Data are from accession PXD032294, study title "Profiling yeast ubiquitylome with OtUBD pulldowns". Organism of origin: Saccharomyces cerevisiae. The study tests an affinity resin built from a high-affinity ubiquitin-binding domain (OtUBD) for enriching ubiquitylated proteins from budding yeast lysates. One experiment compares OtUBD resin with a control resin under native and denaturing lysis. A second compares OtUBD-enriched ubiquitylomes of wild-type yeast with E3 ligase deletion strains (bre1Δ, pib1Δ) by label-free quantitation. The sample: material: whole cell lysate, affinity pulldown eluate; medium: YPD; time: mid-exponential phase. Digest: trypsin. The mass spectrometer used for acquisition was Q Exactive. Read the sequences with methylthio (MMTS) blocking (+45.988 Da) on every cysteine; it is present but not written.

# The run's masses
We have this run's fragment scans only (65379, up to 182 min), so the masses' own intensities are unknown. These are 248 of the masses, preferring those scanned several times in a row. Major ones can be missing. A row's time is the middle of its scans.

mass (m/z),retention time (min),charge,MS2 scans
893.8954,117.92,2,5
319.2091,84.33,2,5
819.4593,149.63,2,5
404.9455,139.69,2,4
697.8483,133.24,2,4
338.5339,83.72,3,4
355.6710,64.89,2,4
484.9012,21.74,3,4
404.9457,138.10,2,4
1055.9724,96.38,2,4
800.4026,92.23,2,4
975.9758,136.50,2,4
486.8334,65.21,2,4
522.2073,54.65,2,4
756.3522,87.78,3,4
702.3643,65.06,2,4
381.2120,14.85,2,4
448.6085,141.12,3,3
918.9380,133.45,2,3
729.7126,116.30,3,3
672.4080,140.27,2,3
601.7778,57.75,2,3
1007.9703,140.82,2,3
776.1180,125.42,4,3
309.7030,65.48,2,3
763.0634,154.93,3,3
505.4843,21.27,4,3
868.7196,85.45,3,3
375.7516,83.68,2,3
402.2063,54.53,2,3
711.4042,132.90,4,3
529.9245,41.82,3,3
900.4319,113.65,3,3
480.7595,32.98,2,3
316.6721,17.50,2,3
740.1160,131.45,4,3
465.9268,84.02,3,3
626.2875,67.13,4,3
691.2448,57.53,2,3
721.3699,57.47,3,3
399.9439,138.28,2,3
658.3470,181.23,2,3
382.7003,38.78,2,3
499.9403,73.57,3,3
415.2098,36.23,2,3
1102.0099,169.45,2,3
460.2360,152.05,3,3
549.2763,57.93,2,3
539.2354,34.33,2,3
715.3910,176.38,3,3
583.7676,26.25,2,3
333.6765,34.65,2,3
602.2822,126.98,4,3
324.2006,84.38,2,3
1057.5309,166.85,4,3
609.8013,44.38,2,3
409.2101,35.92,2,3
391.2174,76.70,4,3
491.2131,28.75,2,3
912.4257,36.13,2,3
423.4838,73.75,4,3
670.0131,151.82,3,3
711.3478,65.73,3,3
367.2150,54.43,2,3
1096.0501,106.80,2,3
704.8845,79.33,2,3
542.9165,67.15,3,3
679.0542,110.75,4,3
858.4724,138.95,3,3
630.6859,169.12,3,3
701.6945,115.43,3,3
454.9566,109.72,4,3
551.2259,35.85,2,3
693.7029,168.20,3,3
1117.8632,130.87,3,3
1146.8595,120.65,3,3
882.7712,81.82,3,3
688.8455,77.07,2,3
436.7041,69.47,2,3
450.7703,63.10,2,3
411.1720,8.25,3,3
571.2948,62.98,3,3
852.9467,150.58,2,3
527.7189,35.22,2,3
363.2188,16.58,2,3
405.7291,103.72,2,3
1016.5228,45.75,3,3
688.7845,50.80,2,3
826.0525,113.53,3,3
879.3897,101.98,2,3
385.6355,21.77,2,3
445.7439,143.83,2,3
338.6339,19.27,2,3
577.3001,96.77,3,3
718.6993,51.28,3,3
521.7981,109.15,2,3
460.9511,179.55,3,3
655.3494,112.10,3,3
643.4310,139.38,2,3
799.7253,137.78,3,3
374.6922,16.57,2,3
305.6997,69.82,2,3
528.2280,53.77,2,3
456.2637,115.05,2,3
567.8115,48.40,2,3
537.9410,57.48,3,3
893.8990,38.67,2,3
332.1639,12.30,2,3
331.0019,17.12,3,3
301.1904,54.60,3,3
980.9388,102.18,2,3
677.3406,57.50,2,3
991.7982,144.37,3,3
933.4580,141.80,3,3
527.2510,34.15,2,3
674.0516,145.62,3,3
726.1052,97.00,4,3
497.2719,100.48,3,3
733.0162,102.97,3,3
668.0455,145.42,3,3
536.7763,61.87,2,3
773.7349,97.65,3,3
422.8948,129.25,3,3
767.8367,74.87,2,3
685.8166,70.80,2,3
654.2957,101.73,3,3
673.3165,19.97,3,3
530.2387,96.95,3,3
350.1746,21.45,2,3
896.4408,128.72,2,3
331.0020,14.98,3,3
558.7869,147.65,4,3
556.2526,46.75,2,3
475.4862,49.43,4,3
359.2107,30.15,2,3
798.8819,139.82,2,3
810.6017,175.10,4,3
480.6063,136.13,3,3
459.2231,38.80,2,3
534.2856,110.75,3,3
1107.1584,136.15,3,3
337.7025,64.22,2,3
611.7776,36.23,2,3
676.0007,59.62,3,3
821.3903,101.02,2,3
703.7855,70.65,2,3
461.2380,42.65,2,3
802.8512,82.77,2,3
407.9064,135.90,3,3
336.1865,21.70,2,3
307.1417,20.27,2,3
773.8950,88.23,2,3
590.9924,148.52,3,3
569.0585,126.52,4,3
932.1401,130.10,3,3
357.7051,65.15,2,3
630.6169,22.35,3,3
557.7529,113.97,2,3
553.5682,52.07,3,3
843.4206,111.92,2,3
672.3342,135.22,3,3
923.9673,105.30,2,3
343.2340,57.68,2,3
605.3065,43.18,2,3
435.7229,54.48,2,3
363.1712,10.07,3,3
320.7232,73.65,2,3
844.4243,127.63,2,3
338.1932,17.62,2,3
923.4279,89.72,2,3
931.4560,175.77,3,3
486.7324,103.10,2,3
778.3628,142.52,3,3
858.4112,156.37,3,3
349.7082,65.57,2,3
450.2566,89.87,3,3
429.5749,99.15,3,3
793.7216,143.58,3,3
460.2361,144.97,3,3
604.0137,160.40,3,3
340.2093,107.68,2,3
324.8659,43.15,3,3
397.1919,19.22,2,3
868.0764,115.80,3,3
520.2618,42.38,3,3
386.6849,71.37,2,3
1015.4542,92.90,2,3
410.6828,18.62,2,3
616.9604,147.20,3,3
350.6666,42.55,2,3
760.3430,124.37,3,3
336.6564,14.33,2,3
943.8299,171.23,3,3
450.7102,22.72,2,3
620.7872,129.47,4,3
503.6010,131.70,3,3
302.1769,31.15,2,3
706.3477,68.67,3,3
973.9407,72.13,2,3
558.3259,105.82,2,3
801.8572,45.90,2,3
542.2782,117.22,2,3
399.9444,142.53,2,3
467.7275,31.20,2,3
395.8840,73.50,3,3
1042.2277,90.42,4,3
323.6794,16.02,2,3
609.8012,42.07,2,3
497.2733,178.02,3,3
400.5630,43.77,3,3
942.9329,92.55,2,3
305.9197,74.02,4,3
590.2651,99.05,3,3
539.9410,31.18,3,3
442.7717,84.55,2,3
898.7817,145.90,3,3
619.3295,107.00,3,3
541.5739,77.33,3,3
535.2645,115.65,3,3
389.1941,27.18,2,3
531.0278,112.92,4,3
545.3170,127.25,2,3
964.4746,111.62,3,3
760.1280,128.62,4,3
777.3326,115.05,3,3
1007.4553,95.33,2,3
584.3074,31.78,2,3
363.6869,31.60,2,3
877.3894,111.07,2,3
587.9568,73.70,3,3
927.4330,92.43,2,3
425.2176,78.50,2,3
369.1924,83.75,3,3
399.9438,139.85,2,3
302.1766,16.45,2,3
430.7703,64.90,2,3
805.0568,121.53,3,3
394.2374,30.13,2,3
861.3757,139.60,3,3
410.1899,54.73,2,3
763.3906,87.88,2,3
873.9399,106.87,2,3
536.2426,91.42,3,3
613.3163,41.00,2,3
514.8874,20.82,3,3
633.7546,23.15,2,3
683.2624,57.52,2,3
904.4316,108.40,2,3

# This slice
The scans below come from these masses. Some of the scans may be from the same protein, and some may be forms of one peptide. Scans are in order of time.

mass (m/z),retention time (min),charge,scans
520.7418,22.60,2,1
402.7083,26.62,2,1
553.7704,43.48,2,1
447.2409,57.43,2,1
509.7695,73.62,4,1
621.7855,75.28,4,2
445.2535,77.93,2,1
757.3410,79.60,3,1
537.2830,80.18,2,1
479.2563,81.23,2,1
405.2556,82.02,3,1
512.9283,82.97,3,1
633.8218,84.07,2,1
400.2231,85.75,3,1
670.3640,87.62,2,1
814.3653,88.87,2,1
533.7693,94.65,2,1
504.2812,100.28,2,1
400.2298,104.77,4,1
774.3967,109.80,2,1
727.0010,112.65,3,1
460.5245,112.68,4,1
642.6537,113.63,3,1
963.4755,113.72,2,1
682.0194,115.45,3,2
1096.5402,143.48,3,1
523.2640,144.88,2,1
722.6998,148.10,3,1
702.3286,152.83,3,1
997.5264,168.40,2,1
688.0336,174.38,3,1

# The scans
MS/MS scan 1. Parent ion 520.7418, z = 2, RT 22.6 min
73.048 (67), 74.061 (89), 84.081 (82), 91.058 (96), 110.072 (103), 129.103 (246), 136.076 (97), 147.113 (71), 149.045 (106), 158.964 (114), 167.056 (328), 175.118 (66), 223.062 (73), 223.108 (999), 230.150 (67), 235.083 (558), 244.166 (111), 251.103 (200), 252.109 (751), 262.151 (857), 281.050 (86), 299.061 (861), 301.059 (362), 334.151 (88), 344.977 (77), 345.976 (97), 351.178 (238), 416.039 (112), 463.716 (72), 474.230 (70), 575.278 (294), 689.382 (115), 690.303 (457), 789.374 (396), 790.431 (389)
What it could be:
1. NHVDTPDSR, secure
Ion assignments:
T immonium	74.061
H immonium	110.072
y1	175.118
b2-NH3	235.083
b2	252.109
y2	262.151
b3-NH3	334.151
b3	351.178
y8^2	463.716
y4	474.230
y5	575.278
y6	690.303
y7	789.374

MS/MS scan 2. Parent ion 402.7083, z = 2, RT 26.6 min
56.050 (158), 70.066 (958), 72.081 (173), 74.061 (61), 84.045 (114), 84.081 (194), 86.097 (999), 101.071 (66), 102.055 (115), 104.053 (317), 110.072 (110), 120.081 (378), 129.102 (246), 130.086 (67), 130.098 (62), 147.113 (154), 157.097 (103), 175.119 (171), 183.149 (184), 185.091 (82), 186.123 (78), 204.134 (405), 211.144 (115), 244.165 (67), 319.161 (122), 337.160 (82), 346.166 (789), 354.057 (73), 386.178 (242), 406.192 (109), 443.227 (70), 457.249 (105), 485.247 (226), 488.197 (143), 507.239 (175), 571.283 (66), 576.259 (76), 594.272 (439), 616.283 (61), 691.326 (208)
What it could be:
1. LPSTSN(+0.98)GK, secure
Ion assignments:
P immonium	70.066
T immonium	74.061
K-NH3 immonium	84.081
L/I immonium	86.097
y1-H2O	129.102
y1-NH3	130.086
y1	147.113
internal PS-CO	157.097
a2	183.149
internal PS	185.091
y2-H2O	186.123
y2	204.134
b2	211.144
y3	319.161
y7-H2O^2	337.160
y7^2	346.166
y4	406.192
internal PSTSN(+0.98)	488.197
y5	507.239
y6-H2O	576.259
y6	594.272
y7	691.326

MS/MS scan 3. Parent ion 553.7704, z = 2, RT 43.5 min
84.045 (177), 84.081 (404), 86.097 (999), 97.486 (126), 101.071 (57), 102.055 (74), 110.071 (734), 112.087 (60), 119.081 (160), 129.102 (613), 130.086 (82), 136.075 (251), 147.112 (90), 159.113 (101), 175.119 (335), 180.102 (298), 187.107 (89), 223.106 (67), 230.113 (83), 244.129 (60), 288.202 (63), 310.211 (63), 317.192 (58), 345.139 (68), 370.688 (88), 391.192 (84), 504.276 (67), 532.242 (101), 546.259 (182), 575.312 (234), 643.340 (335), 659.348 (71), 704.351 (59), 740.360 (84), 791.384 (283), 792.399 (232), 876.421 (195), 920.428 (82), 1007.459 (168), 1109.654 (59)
What it could be:
1. VSESEAISER, secure
Ion assignments:
E-H2O immonium	84.045
L/I immonium	86.097
E immonium	102.055
R-NH3 immonium	112.087
a2	159.113
y1	175.119
b2	187.107
y3	391.192
y4	504.276
y5	575.312
y6	704.351
y7	791.384
y8	920.428
y9	1007.459

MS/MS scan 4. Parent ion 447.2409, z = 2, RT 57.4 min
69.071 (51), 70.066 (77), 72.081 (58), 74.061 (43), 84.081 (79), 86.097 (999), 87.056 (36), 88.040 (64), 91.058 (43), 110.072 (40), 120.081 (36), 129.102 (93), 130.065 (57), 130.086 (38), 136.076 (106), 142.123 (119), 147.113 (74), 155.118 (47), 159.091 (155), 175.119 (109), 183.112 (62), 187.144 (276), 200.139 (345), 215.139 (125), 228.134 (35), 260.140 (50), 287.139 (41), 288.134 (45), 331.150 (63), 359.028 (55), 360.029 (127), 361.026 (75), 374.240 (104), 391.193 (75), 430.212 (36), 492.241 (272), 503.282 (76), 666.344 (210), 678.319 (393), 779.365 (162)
What it could be:
1. NIYEGGLK, secure
Ion assignments:
K-NH3 immonium	84.081
L/I immonium	86.097
a1	87.056
y1-H2O	129.102
y1-NH3	130.086
Y immonium	136.076
y1	147.113
a2	200.139
b2	228.134
y4	374.240
b3	391.193
y5	503.282
y6	666.344

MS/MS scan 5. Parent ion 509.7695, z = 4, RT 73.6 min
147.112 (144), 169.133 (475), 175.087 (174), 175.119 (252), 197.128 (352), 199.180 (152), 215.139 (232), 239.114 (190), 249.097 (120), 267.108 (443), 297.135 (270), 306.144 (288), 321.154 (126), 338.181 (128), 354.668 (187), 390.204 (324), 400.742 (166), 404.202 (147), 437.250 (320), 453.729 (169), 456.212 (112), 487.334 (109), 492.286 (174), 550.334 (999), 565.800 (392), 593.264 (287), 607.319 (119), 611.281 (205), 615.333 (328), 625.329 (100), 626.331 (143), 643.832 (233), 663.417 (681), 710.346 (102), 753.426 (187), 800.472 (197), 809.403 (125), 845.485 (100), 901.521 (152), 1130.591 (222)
What it could be:
1. HETKDPVVNN(+0.98)THIIVYR, uncertain
2. HETKDPVVN(+0.98)NTHIIVYR, uncertain
Too few site-determining ions to place the modification firmly.
Ion assignments (first sequence):
internal PV-CO	169.133
y1	175.119
internal PV	197.128
a2	239.114
b2-H2O	249.097
b2	267.108
b5-H2O^2	297.135
b5^2	306.144
y2-NH3	321.154
y2	338.181
b6^2	354.668
y6^2	400.742
b7^2	404.202
y3	437.250
y4	550.334
y9^2	565.800
b5-H2O	593.264
b5	611.281
y10^2	615.333
y5	663.417
y6	800.472
y7	901.521
y9	1130.591

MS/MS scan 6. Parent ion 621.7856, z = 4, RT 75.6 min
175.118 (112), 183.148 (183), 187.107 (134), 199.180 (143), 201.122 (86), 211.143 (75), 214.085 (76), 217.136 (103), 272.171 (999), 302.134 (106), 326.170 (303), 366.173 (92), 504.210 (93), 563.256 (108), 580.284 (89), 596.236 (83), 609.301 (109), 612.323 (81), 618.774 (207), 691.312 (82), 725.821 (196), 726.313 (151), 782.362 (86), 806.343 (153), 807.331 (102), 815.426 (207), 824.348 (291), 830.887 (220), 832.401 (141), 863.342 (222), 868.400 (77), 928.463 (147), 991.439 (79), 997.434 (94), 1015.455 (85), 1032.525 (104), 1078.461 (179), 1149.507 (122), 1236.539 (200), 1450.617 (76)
What it could be:
1. YGVEGDEKEAASYFYTMFAFR at M+3, uncertain
Ion assignments:
y1	175.118
b9^2	504.210
b12^2	618.774
b10	1078.461
b11	1149.507
b12	1236.539

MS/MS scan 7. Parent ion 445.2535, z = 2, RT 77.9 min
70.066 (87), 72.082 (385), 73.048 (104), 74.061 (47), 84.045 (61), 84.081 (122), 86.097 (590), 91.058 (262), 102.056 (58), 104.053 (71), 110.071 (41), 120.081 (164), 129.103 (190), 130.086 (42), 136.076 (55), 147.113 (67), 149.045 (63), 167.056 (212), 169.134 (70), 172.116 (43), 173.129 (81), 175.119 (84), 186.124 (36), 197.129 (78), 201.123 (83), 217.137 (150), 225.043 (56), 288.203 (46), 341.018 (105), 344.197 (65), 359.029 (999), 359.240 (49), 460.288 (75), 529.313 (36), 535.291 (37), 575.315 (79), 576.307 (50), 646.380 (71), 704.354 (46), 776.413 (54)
What it could be:
1. LSISDQVK, uncertain
2. ISLNLDSK, outside chance
3. LSINVTDK, outside chance
Another sequence also explains some of the peaks.
Ion assignments (first sequence):
V immonium	72.082
Q-NH3 immonium	84.045
K-NH3 immonium	84.081
L/I immonium	86.097
y1-H2O	129.103
y1-NH3	130.086
y1	147.113
a2	173.129
b2	201.123
y5	576.307
y7	776.413

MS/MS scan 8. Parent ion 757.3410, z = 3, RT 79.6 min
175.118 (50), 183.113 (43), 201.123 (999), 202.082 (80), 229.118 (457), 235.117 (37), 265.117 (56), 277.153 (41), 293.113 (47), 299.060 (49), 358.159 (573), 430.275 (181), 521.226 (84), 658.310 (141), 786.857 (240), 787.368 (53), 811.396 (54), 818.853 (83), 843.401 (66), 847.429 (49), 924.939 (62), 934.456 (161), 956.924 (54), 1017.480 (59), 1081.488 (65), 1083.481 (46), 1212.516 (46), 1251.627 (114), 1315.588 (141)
What it could be:
1. DLEYISSM(+15.99)PHM(+15.99)SGTSGDAAIR, secure
Ion assignments:
y1	175.118
a2	201.123
b2	229.118
internal PH	235.117
internal EY-CO	265.117
internal YI	277.153
internal EY	293.113
b3	358.159
y4	430.275
b4	521.226
y13^2	658.310
y16-CH4SO^2	786.857
y16^2	818.853
y9	847.429
y10	934.456
y18^2	956.924
y11	1081.488
y13	1315.588

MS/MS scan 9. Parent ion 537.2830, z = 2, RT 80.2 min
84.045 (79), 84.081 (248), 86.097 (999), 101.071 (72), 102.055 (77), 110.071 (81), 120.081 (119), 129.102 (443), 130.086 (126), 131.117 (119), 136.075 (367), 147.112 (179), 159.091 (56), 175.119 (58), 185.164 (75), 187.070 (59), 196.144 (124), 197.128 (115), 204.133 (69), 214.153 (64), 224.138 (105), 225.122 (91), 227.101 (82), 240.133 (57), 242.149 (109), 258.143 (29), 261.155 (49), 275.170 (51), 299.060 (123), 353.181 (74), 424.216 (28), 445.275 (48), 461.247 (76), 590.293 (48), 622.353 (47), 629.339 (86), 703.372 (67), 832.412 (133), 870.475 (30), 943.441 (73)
What it could be:
1. IQELEWQK, secure
Ion assignments:
E-H2O immonium	84.045
K-NH3 immonium	84.081
L/I immonium	86.097
Q immonium	101.071
E immonium	102.055
y1-H2O	129.102
y1-NH3	130.086
y1	147.112
W immonium	159.091
a2	214.153
b2-H2O	224.138
b2-NH3	225.122
b2	242.149
y2-NH3	258.143
y2	275.170
b3-H2O	353.181
y3	461.247
y4	590.293
y5	703.372
y6	832.412
y7-NH3	943.441

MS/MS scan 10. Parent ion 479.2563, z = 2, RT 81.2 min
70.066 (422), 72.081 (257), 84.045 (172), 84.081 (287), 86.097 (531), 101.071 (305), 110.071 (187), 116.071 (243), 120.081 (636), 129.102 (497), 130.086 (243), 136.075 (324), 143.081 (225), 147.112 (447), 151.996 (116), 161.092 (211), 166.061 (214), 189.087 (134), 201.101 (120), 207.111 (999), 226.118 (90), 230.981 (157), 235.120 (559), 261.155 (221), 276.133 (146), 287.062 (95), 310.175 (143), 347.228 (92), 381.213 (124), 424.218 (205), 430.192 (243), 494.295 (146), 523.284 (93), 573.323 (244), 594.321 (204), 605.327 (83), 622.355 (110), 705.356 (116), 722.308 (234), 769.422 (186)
What it could be:
1. STFQLAYK, secure
Ion assignments:
Q-NH3 immonium	84.045
K-NH3 immonium	84.081
L/I immonium	86.097
Q immonium	101.071
F immonium	120.081
y1-H2O	129.102
y1-NH3	130.086
Y immonium	136.075
y1	147.112
a2	161.092
b2	189.087
y2	310.175
y3	381.213
y4	494.295
y5-NH3	605.327
y5	622.355
y6	769.422

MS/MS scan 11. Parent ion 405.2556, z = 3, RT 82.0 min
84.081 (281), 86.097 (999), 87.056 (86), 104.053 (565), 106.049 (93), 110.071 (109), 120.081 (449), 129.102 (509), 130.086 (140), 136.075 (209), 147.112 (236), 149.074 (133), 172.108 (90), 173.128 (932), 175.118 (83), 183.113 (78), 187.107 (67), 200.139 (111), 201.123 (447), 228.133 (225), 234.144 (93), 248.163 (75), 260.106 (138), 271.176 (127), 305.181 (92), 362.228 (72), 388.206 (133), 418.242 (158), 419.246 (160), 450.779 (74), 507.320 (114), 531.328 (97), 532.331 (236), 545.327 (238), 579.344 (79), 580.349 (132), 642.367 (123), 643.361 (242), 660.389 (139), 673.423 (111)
What it could be:
1. SILNIKPTVTK, secure
Ion assignments:
K-NH3 immonium	84.081
L/I immonium	86.097
N immonium	87.056
y1-H2O	129.102
y1-NH3	130.086
y1	147.112
a2	173.128
b2-H2O	183.113
internal LN-CO	200.139
b2	201.123
internal LN	228.133
y2	248.163
y8^2	450.779
y9^2	507.320
y5	545.327
y6	673.423

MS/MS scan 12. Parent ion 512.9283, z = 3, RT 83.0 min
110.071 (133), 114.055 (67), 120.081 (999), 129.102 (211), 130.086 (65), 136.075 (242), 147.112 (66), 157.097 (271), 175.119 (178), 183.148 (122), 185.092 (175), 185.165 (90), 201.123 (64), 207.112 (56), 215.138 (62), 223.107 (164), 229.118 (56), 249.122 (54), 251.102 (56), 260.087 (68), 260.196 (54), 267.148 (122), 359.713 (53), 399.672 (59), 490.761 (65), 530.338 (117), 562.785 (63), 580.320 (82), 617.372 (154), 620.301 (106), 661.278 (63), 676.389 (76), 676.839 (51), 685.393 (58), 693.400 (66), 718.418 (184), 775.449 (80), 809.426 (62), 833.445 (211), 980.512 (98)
What it could be:
1. SPLDGSFDTSNLKR, secure
Ion assignments:
F immonium	120.081
a2	157.097
y1	175.119
b2	185.092
internal LD-CO	201.123
internal LD	229.118
internal DGS	260.087
y6^2	359.713
y8^2	490.761
y4	530.338
y10^2	562.785
y5	617.372
y11^2	620.301
y12^2	676.839
y6	718.418
y7	833.445
y8	980.512

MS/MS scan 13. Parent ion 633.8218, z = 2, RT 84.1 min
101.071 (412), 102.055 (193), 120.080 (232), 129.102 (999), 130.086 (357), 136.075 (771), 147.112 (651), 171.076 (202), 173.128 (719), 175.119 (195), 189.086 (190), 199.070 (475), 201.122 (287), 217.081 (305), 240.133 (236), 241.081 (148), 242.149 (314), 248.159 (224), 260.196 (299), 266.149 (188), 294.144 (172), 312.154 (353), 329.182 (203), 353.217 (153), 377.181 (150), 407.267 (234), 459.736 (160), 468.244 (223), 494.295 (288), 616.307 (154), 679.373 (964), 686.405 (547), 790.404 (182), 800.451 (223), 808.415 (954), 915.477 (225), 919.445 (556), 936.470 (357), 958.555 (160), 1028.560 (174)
What it could be: no peptide assigned

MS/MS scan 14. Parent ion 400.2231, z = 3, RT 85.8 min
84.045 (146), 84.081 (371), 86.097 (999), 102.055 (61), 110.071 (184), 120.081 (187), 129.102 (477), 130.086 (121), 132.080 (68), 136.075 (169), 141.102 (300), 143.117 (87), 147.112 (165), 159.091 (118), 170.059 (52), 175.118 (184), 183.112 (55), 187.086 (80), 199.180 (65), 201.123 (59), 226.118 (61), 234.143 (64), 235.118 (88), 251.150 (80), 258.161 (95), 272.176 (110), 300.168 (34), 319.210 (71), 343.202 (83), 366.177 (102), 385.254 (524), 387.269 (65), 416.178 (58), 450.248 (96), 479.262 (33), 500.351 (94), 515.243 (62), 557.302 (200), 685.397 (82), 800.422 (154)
What it could be:
1. LWVDKGDPLR, secure
Ion assignments:
K-NH3 immonium	84.081
L/I immonium	86.097
W immonium	159.091
y1	175.118
a2	272.176
b2	300.168
y6^2	343.202
y3	385.254
internal DKGD	416.178
y8^2	450.248
y5	557.302
y6	685.397
y7	800.422

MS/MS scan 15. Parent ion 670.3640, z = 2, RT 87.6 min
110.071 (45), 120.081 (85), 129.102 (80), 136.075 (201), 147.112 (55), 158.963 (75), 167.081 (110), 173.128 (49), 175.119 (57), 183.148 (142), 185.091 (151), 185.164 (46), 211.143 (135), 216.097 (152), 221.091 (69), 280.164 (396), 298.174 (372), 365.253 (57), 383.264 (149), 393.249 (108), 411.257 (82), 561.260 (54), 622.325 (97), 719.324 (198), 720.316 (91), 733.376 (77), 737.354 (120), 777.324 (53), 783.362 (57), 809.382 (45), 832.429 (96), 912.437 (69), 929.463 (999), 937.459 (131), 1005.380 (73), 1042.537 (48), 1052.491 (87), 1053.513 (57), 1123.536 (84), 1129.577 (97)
What it could be:
1. IPSIPISANQGDK, secure
Ion assignments:
y1-H2O	129.102
y1	147.112
internal PS-H2O	167.081
a2	183.148
internal PS	185.091
b2	211.143
b3-H2O	280.164
b3	298.174
a4	383.264
b4-H2O	393.249
b4	411.257
y5	561.260
y7	719.324
y9-NH3	912.437
y9	929.463
y10	1042.537
y11	1129.577

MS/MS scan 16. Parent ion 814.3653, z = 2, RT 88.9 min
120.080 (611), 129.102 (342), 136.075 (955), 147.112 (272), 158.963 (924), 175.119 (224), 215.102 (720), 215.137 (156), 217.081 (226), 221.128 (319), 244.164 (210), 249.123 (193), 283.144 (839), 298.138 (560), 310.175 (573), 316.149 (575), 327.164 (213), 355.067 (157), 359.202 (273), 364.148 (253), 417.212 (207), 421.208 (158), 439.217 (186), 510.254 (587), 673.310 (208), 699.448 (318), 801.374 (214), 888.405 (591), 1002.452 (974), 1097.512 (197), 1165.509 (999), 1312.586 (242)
What it could be:
1. VDTFYNSQYAEYK, secure
Ion assignments:
F immonium	120.080
y1-H2O	129.102
Y immonium	136.075
y1	147.112
b2	215.102
internal DT	217.081
internal TF-CO	221.128
internal TF	249.123
b3-H2O	298.138
y2	310.175
b3	316.149
internal DTF	364.148
y3-H2O	421.208
y3	439.217
y4	510.254
y5	673.310
y6	801.374
y7	888.405
y8	1002.452
y9	1165.509
y10	1312.586

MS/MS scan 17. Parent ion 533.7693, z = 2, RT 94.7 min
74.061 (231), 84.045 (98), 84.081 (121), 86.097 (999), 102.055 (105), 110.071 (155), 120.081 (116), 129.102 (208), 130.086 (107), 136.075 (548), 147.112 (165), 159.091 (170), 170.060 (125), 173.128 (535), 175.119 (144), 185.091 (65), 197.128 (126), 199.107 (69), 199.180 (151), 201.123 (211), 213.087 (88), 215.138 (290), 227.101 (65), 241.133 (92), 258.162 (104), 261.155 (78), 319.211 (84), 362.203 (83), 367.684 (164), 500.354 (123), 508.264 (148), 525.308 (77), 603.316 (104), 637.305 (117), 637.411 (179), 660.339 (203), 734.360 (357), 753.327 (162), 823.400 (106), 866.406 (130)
What it could be:
1. SIICIETNK, secure
Ion assignments:
T immonium	74.061
E-H2O immonium	84.045
K-NH3 immonium	84.081
L/I immonium	86.097
E immonium	102.055
y1-H2O	129.102
y1-NH3	130.086
y1	147.112
a2	173.128
b2	201.123
y2	261.155
y3	362.203
y6	753.327
y7	866.406

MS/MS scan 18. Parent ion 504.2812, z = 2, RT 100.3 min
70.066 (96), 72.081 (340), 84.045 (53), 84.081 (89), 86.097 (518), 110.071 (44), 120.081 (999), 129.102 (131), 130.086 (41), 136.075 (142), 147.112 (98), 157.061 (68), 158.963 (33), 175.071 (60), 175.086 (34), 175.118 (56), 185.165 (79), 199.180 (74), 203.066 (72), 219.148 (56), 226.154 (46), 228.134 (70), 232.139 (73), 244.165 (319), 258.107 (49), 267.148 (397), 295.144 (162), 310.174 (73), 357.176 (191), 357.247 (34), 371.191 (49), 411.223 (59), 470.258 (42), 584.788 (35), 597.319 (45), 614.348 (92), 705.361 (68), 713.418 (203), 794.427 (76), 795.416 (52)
What it could be:
1. FFVQEIPK, secure
Ion assignments:
P immonium	70.066
V immonium	72.081
E-H2O immonium	84.045
K-NH3 immonium	84.081
L/I immonium	86.097
F immonium	120.081
y1-H2O	129.102
y1-NH3	130.086
y1	147.112
y2-H2O	226.154
internal VQ	228.134
y2	244.165
internal QE	258.107
a2	267.148
b2	295.144
internal VQE	357.176
y3	357.247
internal QEI	371.191
internal VQEI	470.258
y5-NH3	597.319
y5	614.348
y6	713.418

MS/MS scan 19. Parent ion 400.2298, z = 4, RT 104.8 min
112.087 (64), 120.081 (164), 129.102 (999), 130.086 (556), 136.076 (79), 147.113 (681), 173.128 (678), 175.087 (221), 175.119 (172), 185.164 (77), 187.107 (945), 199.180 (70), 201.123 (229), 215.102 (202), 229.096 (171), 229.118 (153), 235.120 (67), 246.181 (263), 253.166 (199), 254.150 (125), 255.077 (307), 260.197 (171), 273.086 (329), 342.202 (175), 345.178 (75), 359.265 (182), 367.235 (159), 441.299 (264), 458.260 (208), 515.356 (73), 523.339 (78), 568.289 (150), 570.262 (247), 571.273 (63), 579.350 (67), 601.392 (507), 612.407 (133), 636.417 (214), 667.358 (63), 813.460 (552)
What it could be:
1. IDVTDKIPHSFVVK, probable
Ion assignments:
F immonium	120.081
y1-H2O	129.102
y1-NH3	130.086
y1	147.113
y3^2	173.128
a2	201.123
b2	229.118
y2	246.181
internal TDK	345.178
internal TDKI	458.260
internal PHSFV	568.289
y5	579.350
internal PHSFVV	667.358
y7	813.460

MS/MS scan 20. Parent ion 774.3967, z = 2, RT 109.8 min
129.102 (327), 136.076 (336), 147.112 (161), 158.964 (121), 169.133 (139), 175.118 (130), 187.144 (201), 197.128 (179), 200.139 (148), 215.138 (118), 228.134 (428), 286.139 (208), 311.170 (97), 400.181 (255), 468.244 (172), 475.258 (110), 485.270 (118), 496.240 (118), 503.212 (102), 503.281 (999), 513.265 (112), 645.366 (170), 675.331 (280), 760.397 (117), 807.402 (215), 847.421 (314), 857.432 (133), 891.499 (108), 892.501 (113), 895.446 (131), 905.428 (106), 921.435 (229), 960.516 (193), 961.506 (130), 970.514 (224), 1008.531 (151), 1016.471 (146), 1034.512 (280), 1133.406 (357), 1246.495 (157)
What it could be:
1. GDINILM(+15.99)VGDPSTAK at M+1, secure
Ion assignments:
y1-H2O	129.102
y1	147.112
y2-H2O	200.139
b3	286.139
b4	400.181
y5-H2O	485.270
b5-NH3	496.240
y5	503.281
b5	513.265
y7	675.331
y9-CH4SO	857.432
y9	921.435
y10-CH4SO	970.514
y10	1034.512

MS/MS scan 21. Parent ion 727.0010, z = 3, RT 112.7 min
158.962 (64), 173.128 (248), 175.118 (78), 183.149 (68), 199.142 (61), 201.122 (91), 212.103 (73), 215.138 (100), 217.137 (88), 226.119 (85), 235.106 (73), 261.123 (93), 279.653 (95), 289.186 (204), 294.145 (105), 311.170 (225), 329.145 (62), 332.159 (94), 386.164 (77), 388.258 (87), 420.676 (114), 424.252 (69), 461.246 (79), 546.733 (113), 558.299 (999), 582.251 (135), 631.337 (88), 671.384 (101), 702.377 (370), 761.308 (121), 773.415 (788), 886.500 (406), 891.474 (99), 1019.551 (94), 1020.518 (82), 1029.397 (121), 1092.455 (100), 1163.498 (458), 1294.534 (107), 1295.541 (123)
What it could be: none found

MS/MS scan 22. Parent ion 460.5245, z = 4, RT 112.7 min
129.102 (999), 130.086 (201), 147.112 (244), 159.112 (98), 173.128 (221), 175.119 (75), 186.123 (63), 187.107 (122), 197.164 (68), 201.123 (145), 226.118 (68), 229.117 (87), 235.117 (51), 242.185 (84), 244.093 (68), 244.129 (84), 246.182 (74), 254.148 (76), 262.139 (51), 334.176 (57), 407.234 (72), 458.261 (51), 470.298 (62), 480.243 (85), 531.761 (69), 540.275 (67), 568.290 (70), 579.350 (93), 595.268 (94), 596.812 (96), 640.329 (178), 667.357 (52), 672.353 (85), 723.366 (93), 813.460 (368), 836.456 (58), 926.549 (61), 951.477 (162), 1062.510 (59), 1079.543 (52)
Against scan 19, this peptide measures about 241.18 Da heavier. Recurring here: that scan's y1, y2, y3^2, y5 and y7. Shifted by that mass: scan 19's b2 to 470.298 (b4 here).
What it could be:
1. LKIDVTDKIPHSFVVK, secure
Ion assignments:
y1-H2O	129.102
y1-NH3	130.086
y1	147.112
y3^2	173.128
b2	242.185
y2	246.182
internal SFV	334.176
y7^2	407.234
internal TDKI	458.261
b4	470.298
internal PHSFV	568.290
y5	579.350
internal PHSFVV	667.357
y7	813.460
y8	926.549

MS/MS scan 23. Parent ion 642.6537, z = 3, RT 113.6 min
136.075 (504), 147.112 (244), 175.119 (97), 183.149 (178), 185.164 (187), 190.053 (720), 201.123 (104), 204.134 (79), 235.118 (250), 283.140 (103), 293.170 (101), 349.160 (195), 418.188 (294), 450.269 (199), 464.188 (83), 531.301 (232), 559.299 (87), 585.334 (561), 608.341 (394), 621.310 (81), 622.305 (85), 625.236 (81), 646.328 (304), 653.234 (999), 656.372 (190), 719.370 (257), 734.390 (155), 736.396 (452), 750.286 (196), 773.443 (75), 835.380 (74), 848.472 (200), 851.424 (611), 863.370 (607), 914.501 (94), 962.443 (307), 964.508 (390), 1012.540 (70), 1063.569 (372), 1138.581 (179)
What it could be:
1. (+42.01)-M(+15.99)DPHNPIVLDQGTGFVK, secure
Ion assignments:
y1	147.112
b1	190.053
internal PH	235.118
internal PHN	349.160
y4	450.269
internal DPHN	464.188
internal PHNPI	559.299
y6	608.341
a5	625.236
b5	653.234
y7-NH3	719.370
y7	736.396
b6	750.286
a7	835.380
y8	851.424
b7	863.370
b8	962.443
y9	964.508
y10	1063.569

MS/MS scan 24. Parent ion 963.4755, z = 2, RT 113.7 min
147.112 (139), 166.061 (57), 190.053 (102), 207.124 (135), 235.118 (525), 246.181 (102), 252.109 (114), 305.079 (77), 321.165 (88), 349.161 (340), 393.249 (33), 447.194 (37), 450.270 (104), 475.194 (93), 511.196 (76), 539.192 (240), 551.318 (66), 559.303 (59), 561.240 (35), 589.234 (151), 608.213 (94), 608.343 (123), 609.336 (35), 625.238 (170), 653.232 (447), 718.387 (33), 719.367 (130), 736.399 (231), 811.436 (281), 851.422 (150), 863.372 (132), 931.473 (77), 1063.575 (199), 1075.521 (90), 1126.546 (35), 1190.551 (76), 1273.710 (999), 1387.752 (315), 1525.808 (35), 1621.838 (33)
The same neutral mass as scan 23, at another charge and at about the same time. Shared peaks include scan 23's b5, b7, y1, y4, y6, y7, y8 and y10.
What it could be:
1. (+42.01)-M(+15.99)DPHNPIVLDQGTGFVK, secure
Ion assignments:
y1	147.112
b1	190.053
internal PH-CO	207.124
internal PH	235.118
y2	246.181
internal HN	252.109
b2	305.079
internal PHN	349.161
y3	393.249
y4	450.270
b4-CH4SO	475.194
a4	511.196
b4	539.192
y5	551.318
b5-CH4SO	589.234
y6	608.343
a5	625.238
b5	653.232
y7-H2O	718.387
y7-NH3	719.367
y7	736.399
y15^2	811.436
y8	851.422
b7	863.372
parent-CH4SO^2	931.473
y10	1063.575
b9	1075.521
b10-CH4SO	1126.546
b10	1190.551
y12	1273.710
y13	1387.752

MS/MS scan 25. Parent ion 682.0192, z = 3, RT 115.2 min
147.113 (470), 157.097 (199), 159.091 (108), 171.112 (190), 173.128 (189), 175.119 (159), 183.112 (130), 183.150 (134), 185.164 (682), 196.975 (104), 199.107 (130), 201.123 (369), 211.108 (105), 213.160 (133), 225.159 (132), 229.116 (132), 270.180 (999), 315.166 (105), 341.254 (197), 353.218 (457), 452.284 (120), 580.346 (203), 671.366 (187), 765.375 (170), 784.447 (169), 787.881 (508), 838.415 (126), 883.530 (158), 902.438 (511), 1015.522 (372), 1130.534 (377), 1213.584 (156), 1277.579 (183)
What it could be:
1. VGLVTPTVM(+15.99)DIHTSEMGIK, secure
Ion assignments:
y1	147.113
b2	157.097
internal GL	171.112
internal VT-CO	173.128
internal VT-H2O	183.112
internal LV-CO	185.164
internal TP	199.107
internal VT	201.123
internal LV	213.160
internal DI	229.116
b3	270.180
b5-H2O	452.284
y7	765.375
y14^2	787.881
y8	902.438
y9	1015.522
y10	1130.534
y11-CH4SO	1213.584
y11	1277.579

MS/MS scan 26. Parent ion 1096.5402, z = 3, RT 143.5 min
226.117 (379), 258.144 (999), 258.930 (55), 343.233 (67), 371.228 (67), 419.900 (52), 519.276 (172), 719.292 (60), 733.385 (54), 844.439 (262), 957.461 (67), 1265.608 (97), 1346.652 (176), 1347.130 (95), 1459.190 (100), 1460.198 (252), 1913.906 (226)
What it could be:
1. SVALPQYGTGDALTPEWEGSIRDPIDATEAK, uncertain
Ion assignments:
internal PQ	226.117
b3	258.144
a4	343.233
b4	371.228
y5	519.276
y8	844.439
y17^2	957.461
y27^2	1459.190
y17	1913.906

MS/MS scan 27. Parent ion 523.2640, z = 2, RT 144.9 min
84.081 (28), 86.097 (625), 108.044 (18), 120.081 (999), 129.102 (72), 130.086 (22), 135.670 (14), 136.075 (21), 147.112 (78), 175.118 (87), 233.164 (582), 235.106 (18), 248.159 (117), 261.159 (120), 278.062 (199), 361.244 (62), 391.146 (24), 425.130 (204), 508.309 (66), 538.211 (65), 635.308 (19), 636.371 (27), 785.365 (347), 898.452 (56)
What it could be:
1. FLCQFITK, secure
Ion assignments:
K-NH3 immonium	84.081
L/I immonium	86.097
F immonium	120.081
y1-H2O	129.102
y1-NH3	130.086
y1	147.112
a2	233.164
y2	248.159
b2	261.159
internal CQ	278.062
y3	361.244
internal LCQ	391.146
internal CQF	425.130
y4	508.309
b4	538.211
y5	636.371
y6	785.365
y7	898.452

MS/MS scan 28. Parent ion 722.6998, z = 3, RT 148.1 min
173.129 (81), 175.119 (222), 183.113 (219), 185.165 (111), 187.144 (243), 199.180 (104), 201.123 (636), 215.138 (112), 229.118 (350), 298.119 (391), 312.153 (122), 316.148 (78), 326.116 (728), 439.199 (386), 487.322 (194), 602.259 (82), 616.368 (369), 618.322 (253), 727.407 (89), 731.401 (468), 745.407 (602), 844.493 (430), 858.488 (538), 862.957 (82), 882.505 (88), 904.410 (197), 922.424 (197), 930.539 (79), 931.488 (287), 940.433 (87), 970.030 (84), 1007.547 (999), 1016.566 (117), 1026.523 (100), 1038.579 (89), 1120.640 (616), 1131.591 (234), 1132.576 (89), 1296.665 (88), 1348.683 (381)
What it could be:
1. EVFKESDSIDSALEELNLK, probable
Ion assignments:
a2	201.123
b2	229.118
internal DSI	316.148
y4	487.322
y5	616.368
y6-H2O	727.407
y6	745.407
y7	858.488
b8-H2O	904.410
b8	922.424
y9	1016.566
y10	1131.591

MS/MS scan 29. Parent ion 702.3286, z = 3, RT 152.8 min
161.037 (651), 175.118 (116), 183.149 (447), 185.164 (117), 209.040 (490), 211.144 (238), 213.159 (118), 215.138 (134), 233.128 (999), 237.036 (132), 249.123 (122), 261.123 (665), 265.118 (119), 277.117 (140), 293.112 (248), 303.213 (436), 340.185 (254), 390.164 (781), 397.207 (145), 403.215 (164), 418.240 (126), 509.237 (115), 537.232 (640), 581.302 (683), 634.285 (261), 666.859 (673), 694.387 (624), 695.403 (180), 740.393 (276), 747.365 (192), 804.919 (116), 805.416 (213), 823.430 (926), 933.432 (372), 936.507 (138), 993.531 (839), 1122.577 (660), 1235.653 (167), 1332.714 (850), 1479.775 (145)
What it could be:
1. SCPYEFPIEGIEIYDRK, secure
Ion assignments:
internal PI-CO	183.149
a2	209.040
internal PI	211.144
internal PY-CO	233.128
b2	237.036
internal EF-CO	249.123
internal PY	261.123
internal YE-CO	265.118
internal EF	277.117
internal YE	293.112
y2	303.213
internal PIE	340.185
internal PYE	390.164
internal PIEG	397.207
y6-H2O^2	403.215
y3	418.240
internal PYEF	537.232
y4	581.302
internal PYEFP	634.285
y11^2	666.859
y5	694.387
y12^2	740.393
internal PYEFPI	747.365
y13^2	804.919
y6-H2O	805.416
y6	823.430
y7	936.507
y8	993.531
y9	1122.577
y10	1235.653
y11	1332.714
y12	1479.775

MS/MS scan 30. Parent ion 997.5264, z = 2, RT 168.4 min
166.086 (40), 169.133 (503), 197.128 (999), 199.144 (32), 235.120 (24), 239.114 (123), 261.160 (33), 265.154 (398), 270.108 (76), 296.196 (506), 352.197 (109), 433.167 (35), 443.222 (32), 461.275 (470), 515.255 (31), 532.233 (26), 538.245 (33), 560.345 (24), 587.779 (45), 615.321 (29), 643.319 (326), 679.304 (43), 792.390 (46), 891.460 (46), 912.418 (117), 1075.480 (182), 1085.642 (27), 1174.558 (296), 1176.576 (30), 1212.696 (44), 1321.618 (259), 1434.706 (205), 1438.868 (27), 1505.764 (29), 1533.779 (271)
What it could be: no confident match

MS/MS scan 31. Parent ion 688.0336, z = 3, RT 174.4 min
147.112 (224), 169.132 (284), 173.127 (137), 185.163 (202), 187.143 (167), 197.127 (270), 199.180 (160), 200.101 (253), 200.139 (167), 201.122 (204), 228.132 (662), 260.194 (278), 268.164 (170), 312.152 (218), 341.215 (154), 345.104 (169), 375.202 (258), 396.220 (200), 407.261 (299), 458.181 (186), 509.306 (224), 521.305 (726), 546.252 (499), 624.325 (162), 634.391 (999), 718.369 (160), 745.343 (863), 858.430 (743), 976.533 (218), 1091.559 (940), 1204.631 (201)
What it could be:
1. FSDPVAQLIDDNILNFLK, secure
Ion assignments:
y1	147.112
internal PV-CO	169.132
internal PV	197.127
internal AQ	200.101
internal NI-CO	200.139
internal NI	228.132
y2	260.194
internal PVA	268.164
internal DPV	312.152
internal NIL	341.215
internal DDN	345.104
internal LNF	375.202
internal PVAQ	396.220
y3	407.261
internal IDDN	458.181
internal PVAQL	509.306
y4	521.305
b5	546.252
y5	634.391
b7	745.343
b8	858.430
y8	976.533
y9	1091.559
y10	1204.631

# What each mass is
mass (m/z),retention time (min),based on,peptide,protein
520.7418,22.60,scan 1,NHVDTPDSR,YNL320W
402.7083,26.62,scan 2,LPSTSN(+0.98)GK,ARP2
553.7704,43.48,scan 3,VSESEAISER,BEM2
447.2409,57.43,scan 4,NIYEGGLK,HPM1
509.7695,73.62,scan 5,HETKDPVVNN(+0.98)THIIVYR (site uncertain),PHO86
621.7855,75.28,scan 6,YGVEGDEKEAASYFYTMFAFR at M+3 (only a guess),"ABD1, if the peptide is right"
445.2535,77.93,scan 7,LSISDQVK (only a guess),-
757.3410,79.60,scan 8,DLEYISSM(+15.99)PHM(+15.99)SGTSGDAAIR,TRE1
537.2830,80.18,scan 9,IQELEWQK,TOP1
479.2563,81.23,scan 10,STFQLAYK,BCH1
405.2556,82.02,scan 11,SILNIKPTVTK,YPR147C
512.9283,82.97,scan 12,SPLDGSFDTSNLKR,TAT2
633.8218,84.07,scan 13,not assigned,-
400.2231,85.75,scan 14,LWVDKGDPLR,TRE1
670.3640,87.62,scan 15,IPSIPISANQGDK,TRE1
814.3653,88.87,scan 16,VDTFYNSQYAEYK,GDE1
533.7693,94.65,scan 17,SIICIETNK,HPM1
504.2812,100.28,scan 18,FFVQEIPK,ABD1
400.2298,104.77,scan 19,IDVTDKIPHSFVVK,YPR147C
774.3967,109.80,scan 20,GDINILM(+15.99)VGDPSTAK at M+1,MCM3
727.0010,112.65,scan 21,not assigned,-
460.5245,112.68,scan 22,LKIDVTDKIPHSFVVK,YPR147C
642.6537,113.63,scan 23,(+42.01)-M(+15.99)DPHNPIVLDQGTGFVK,ARP2
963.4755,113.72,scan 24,(+42.01)-M(+15.99)DPHNPIVLDQGTGFVK,ARP2
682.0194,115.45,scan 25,VGLVTPTVM(+15.99)DIHTSEMGIK,YPR147C
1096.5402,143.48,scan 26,SVALPQYGTGDALTPEWEGSIRDPIDATEAK (uncertain),"TRE1, if the peptide is right"
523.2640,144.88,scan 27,FLCQFITK,PNG1
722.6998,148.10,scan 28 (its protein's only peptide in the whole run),EVFKESDSIDSALEELNLK,LGE1 (rests on one peptide)
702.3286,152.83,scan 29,SCPYEFPIEGIEIYDRK,RPC11
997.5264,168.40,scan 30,not assigned,-
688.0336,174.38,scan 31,FSDPVAQLIDDNILNFLK,BCH1

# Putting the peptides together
- Scans 2, 23 and 24: 2 peptides of Actin-related protein 2 (ARP2, P32381). These scans cover residues 1-17 and 98-105 of its 391 residues.
- Scans 4 and 17: 2 peptides of Histidine protein methyltransferase 1 (HPM1, P40481). These scans cover residues 126-133 and 366-374 of its 377 residues.
- Scans 8, 14 and 15: 3 peptides of Uncharacterized protein TRE1 (TRE1, Q08919). These scans cover residues 164-184, 352-364 and 723-732 of its 783 residues. Scan 26 may belong here too.
- Scans 10 and 31: 2 peptides of Protein BCH1 (BCH1, Q05029). These scans cover residues 475-482 and 698-715 of its 724 residues.
- Scans 11, 19, 22 and 25: 4 peptides of Lipid droplet-associated triacylglycerol lipase (YPR147C, Q06522). These scans cover residues 14-24, 131-149 and 279-294 of its 304 residues.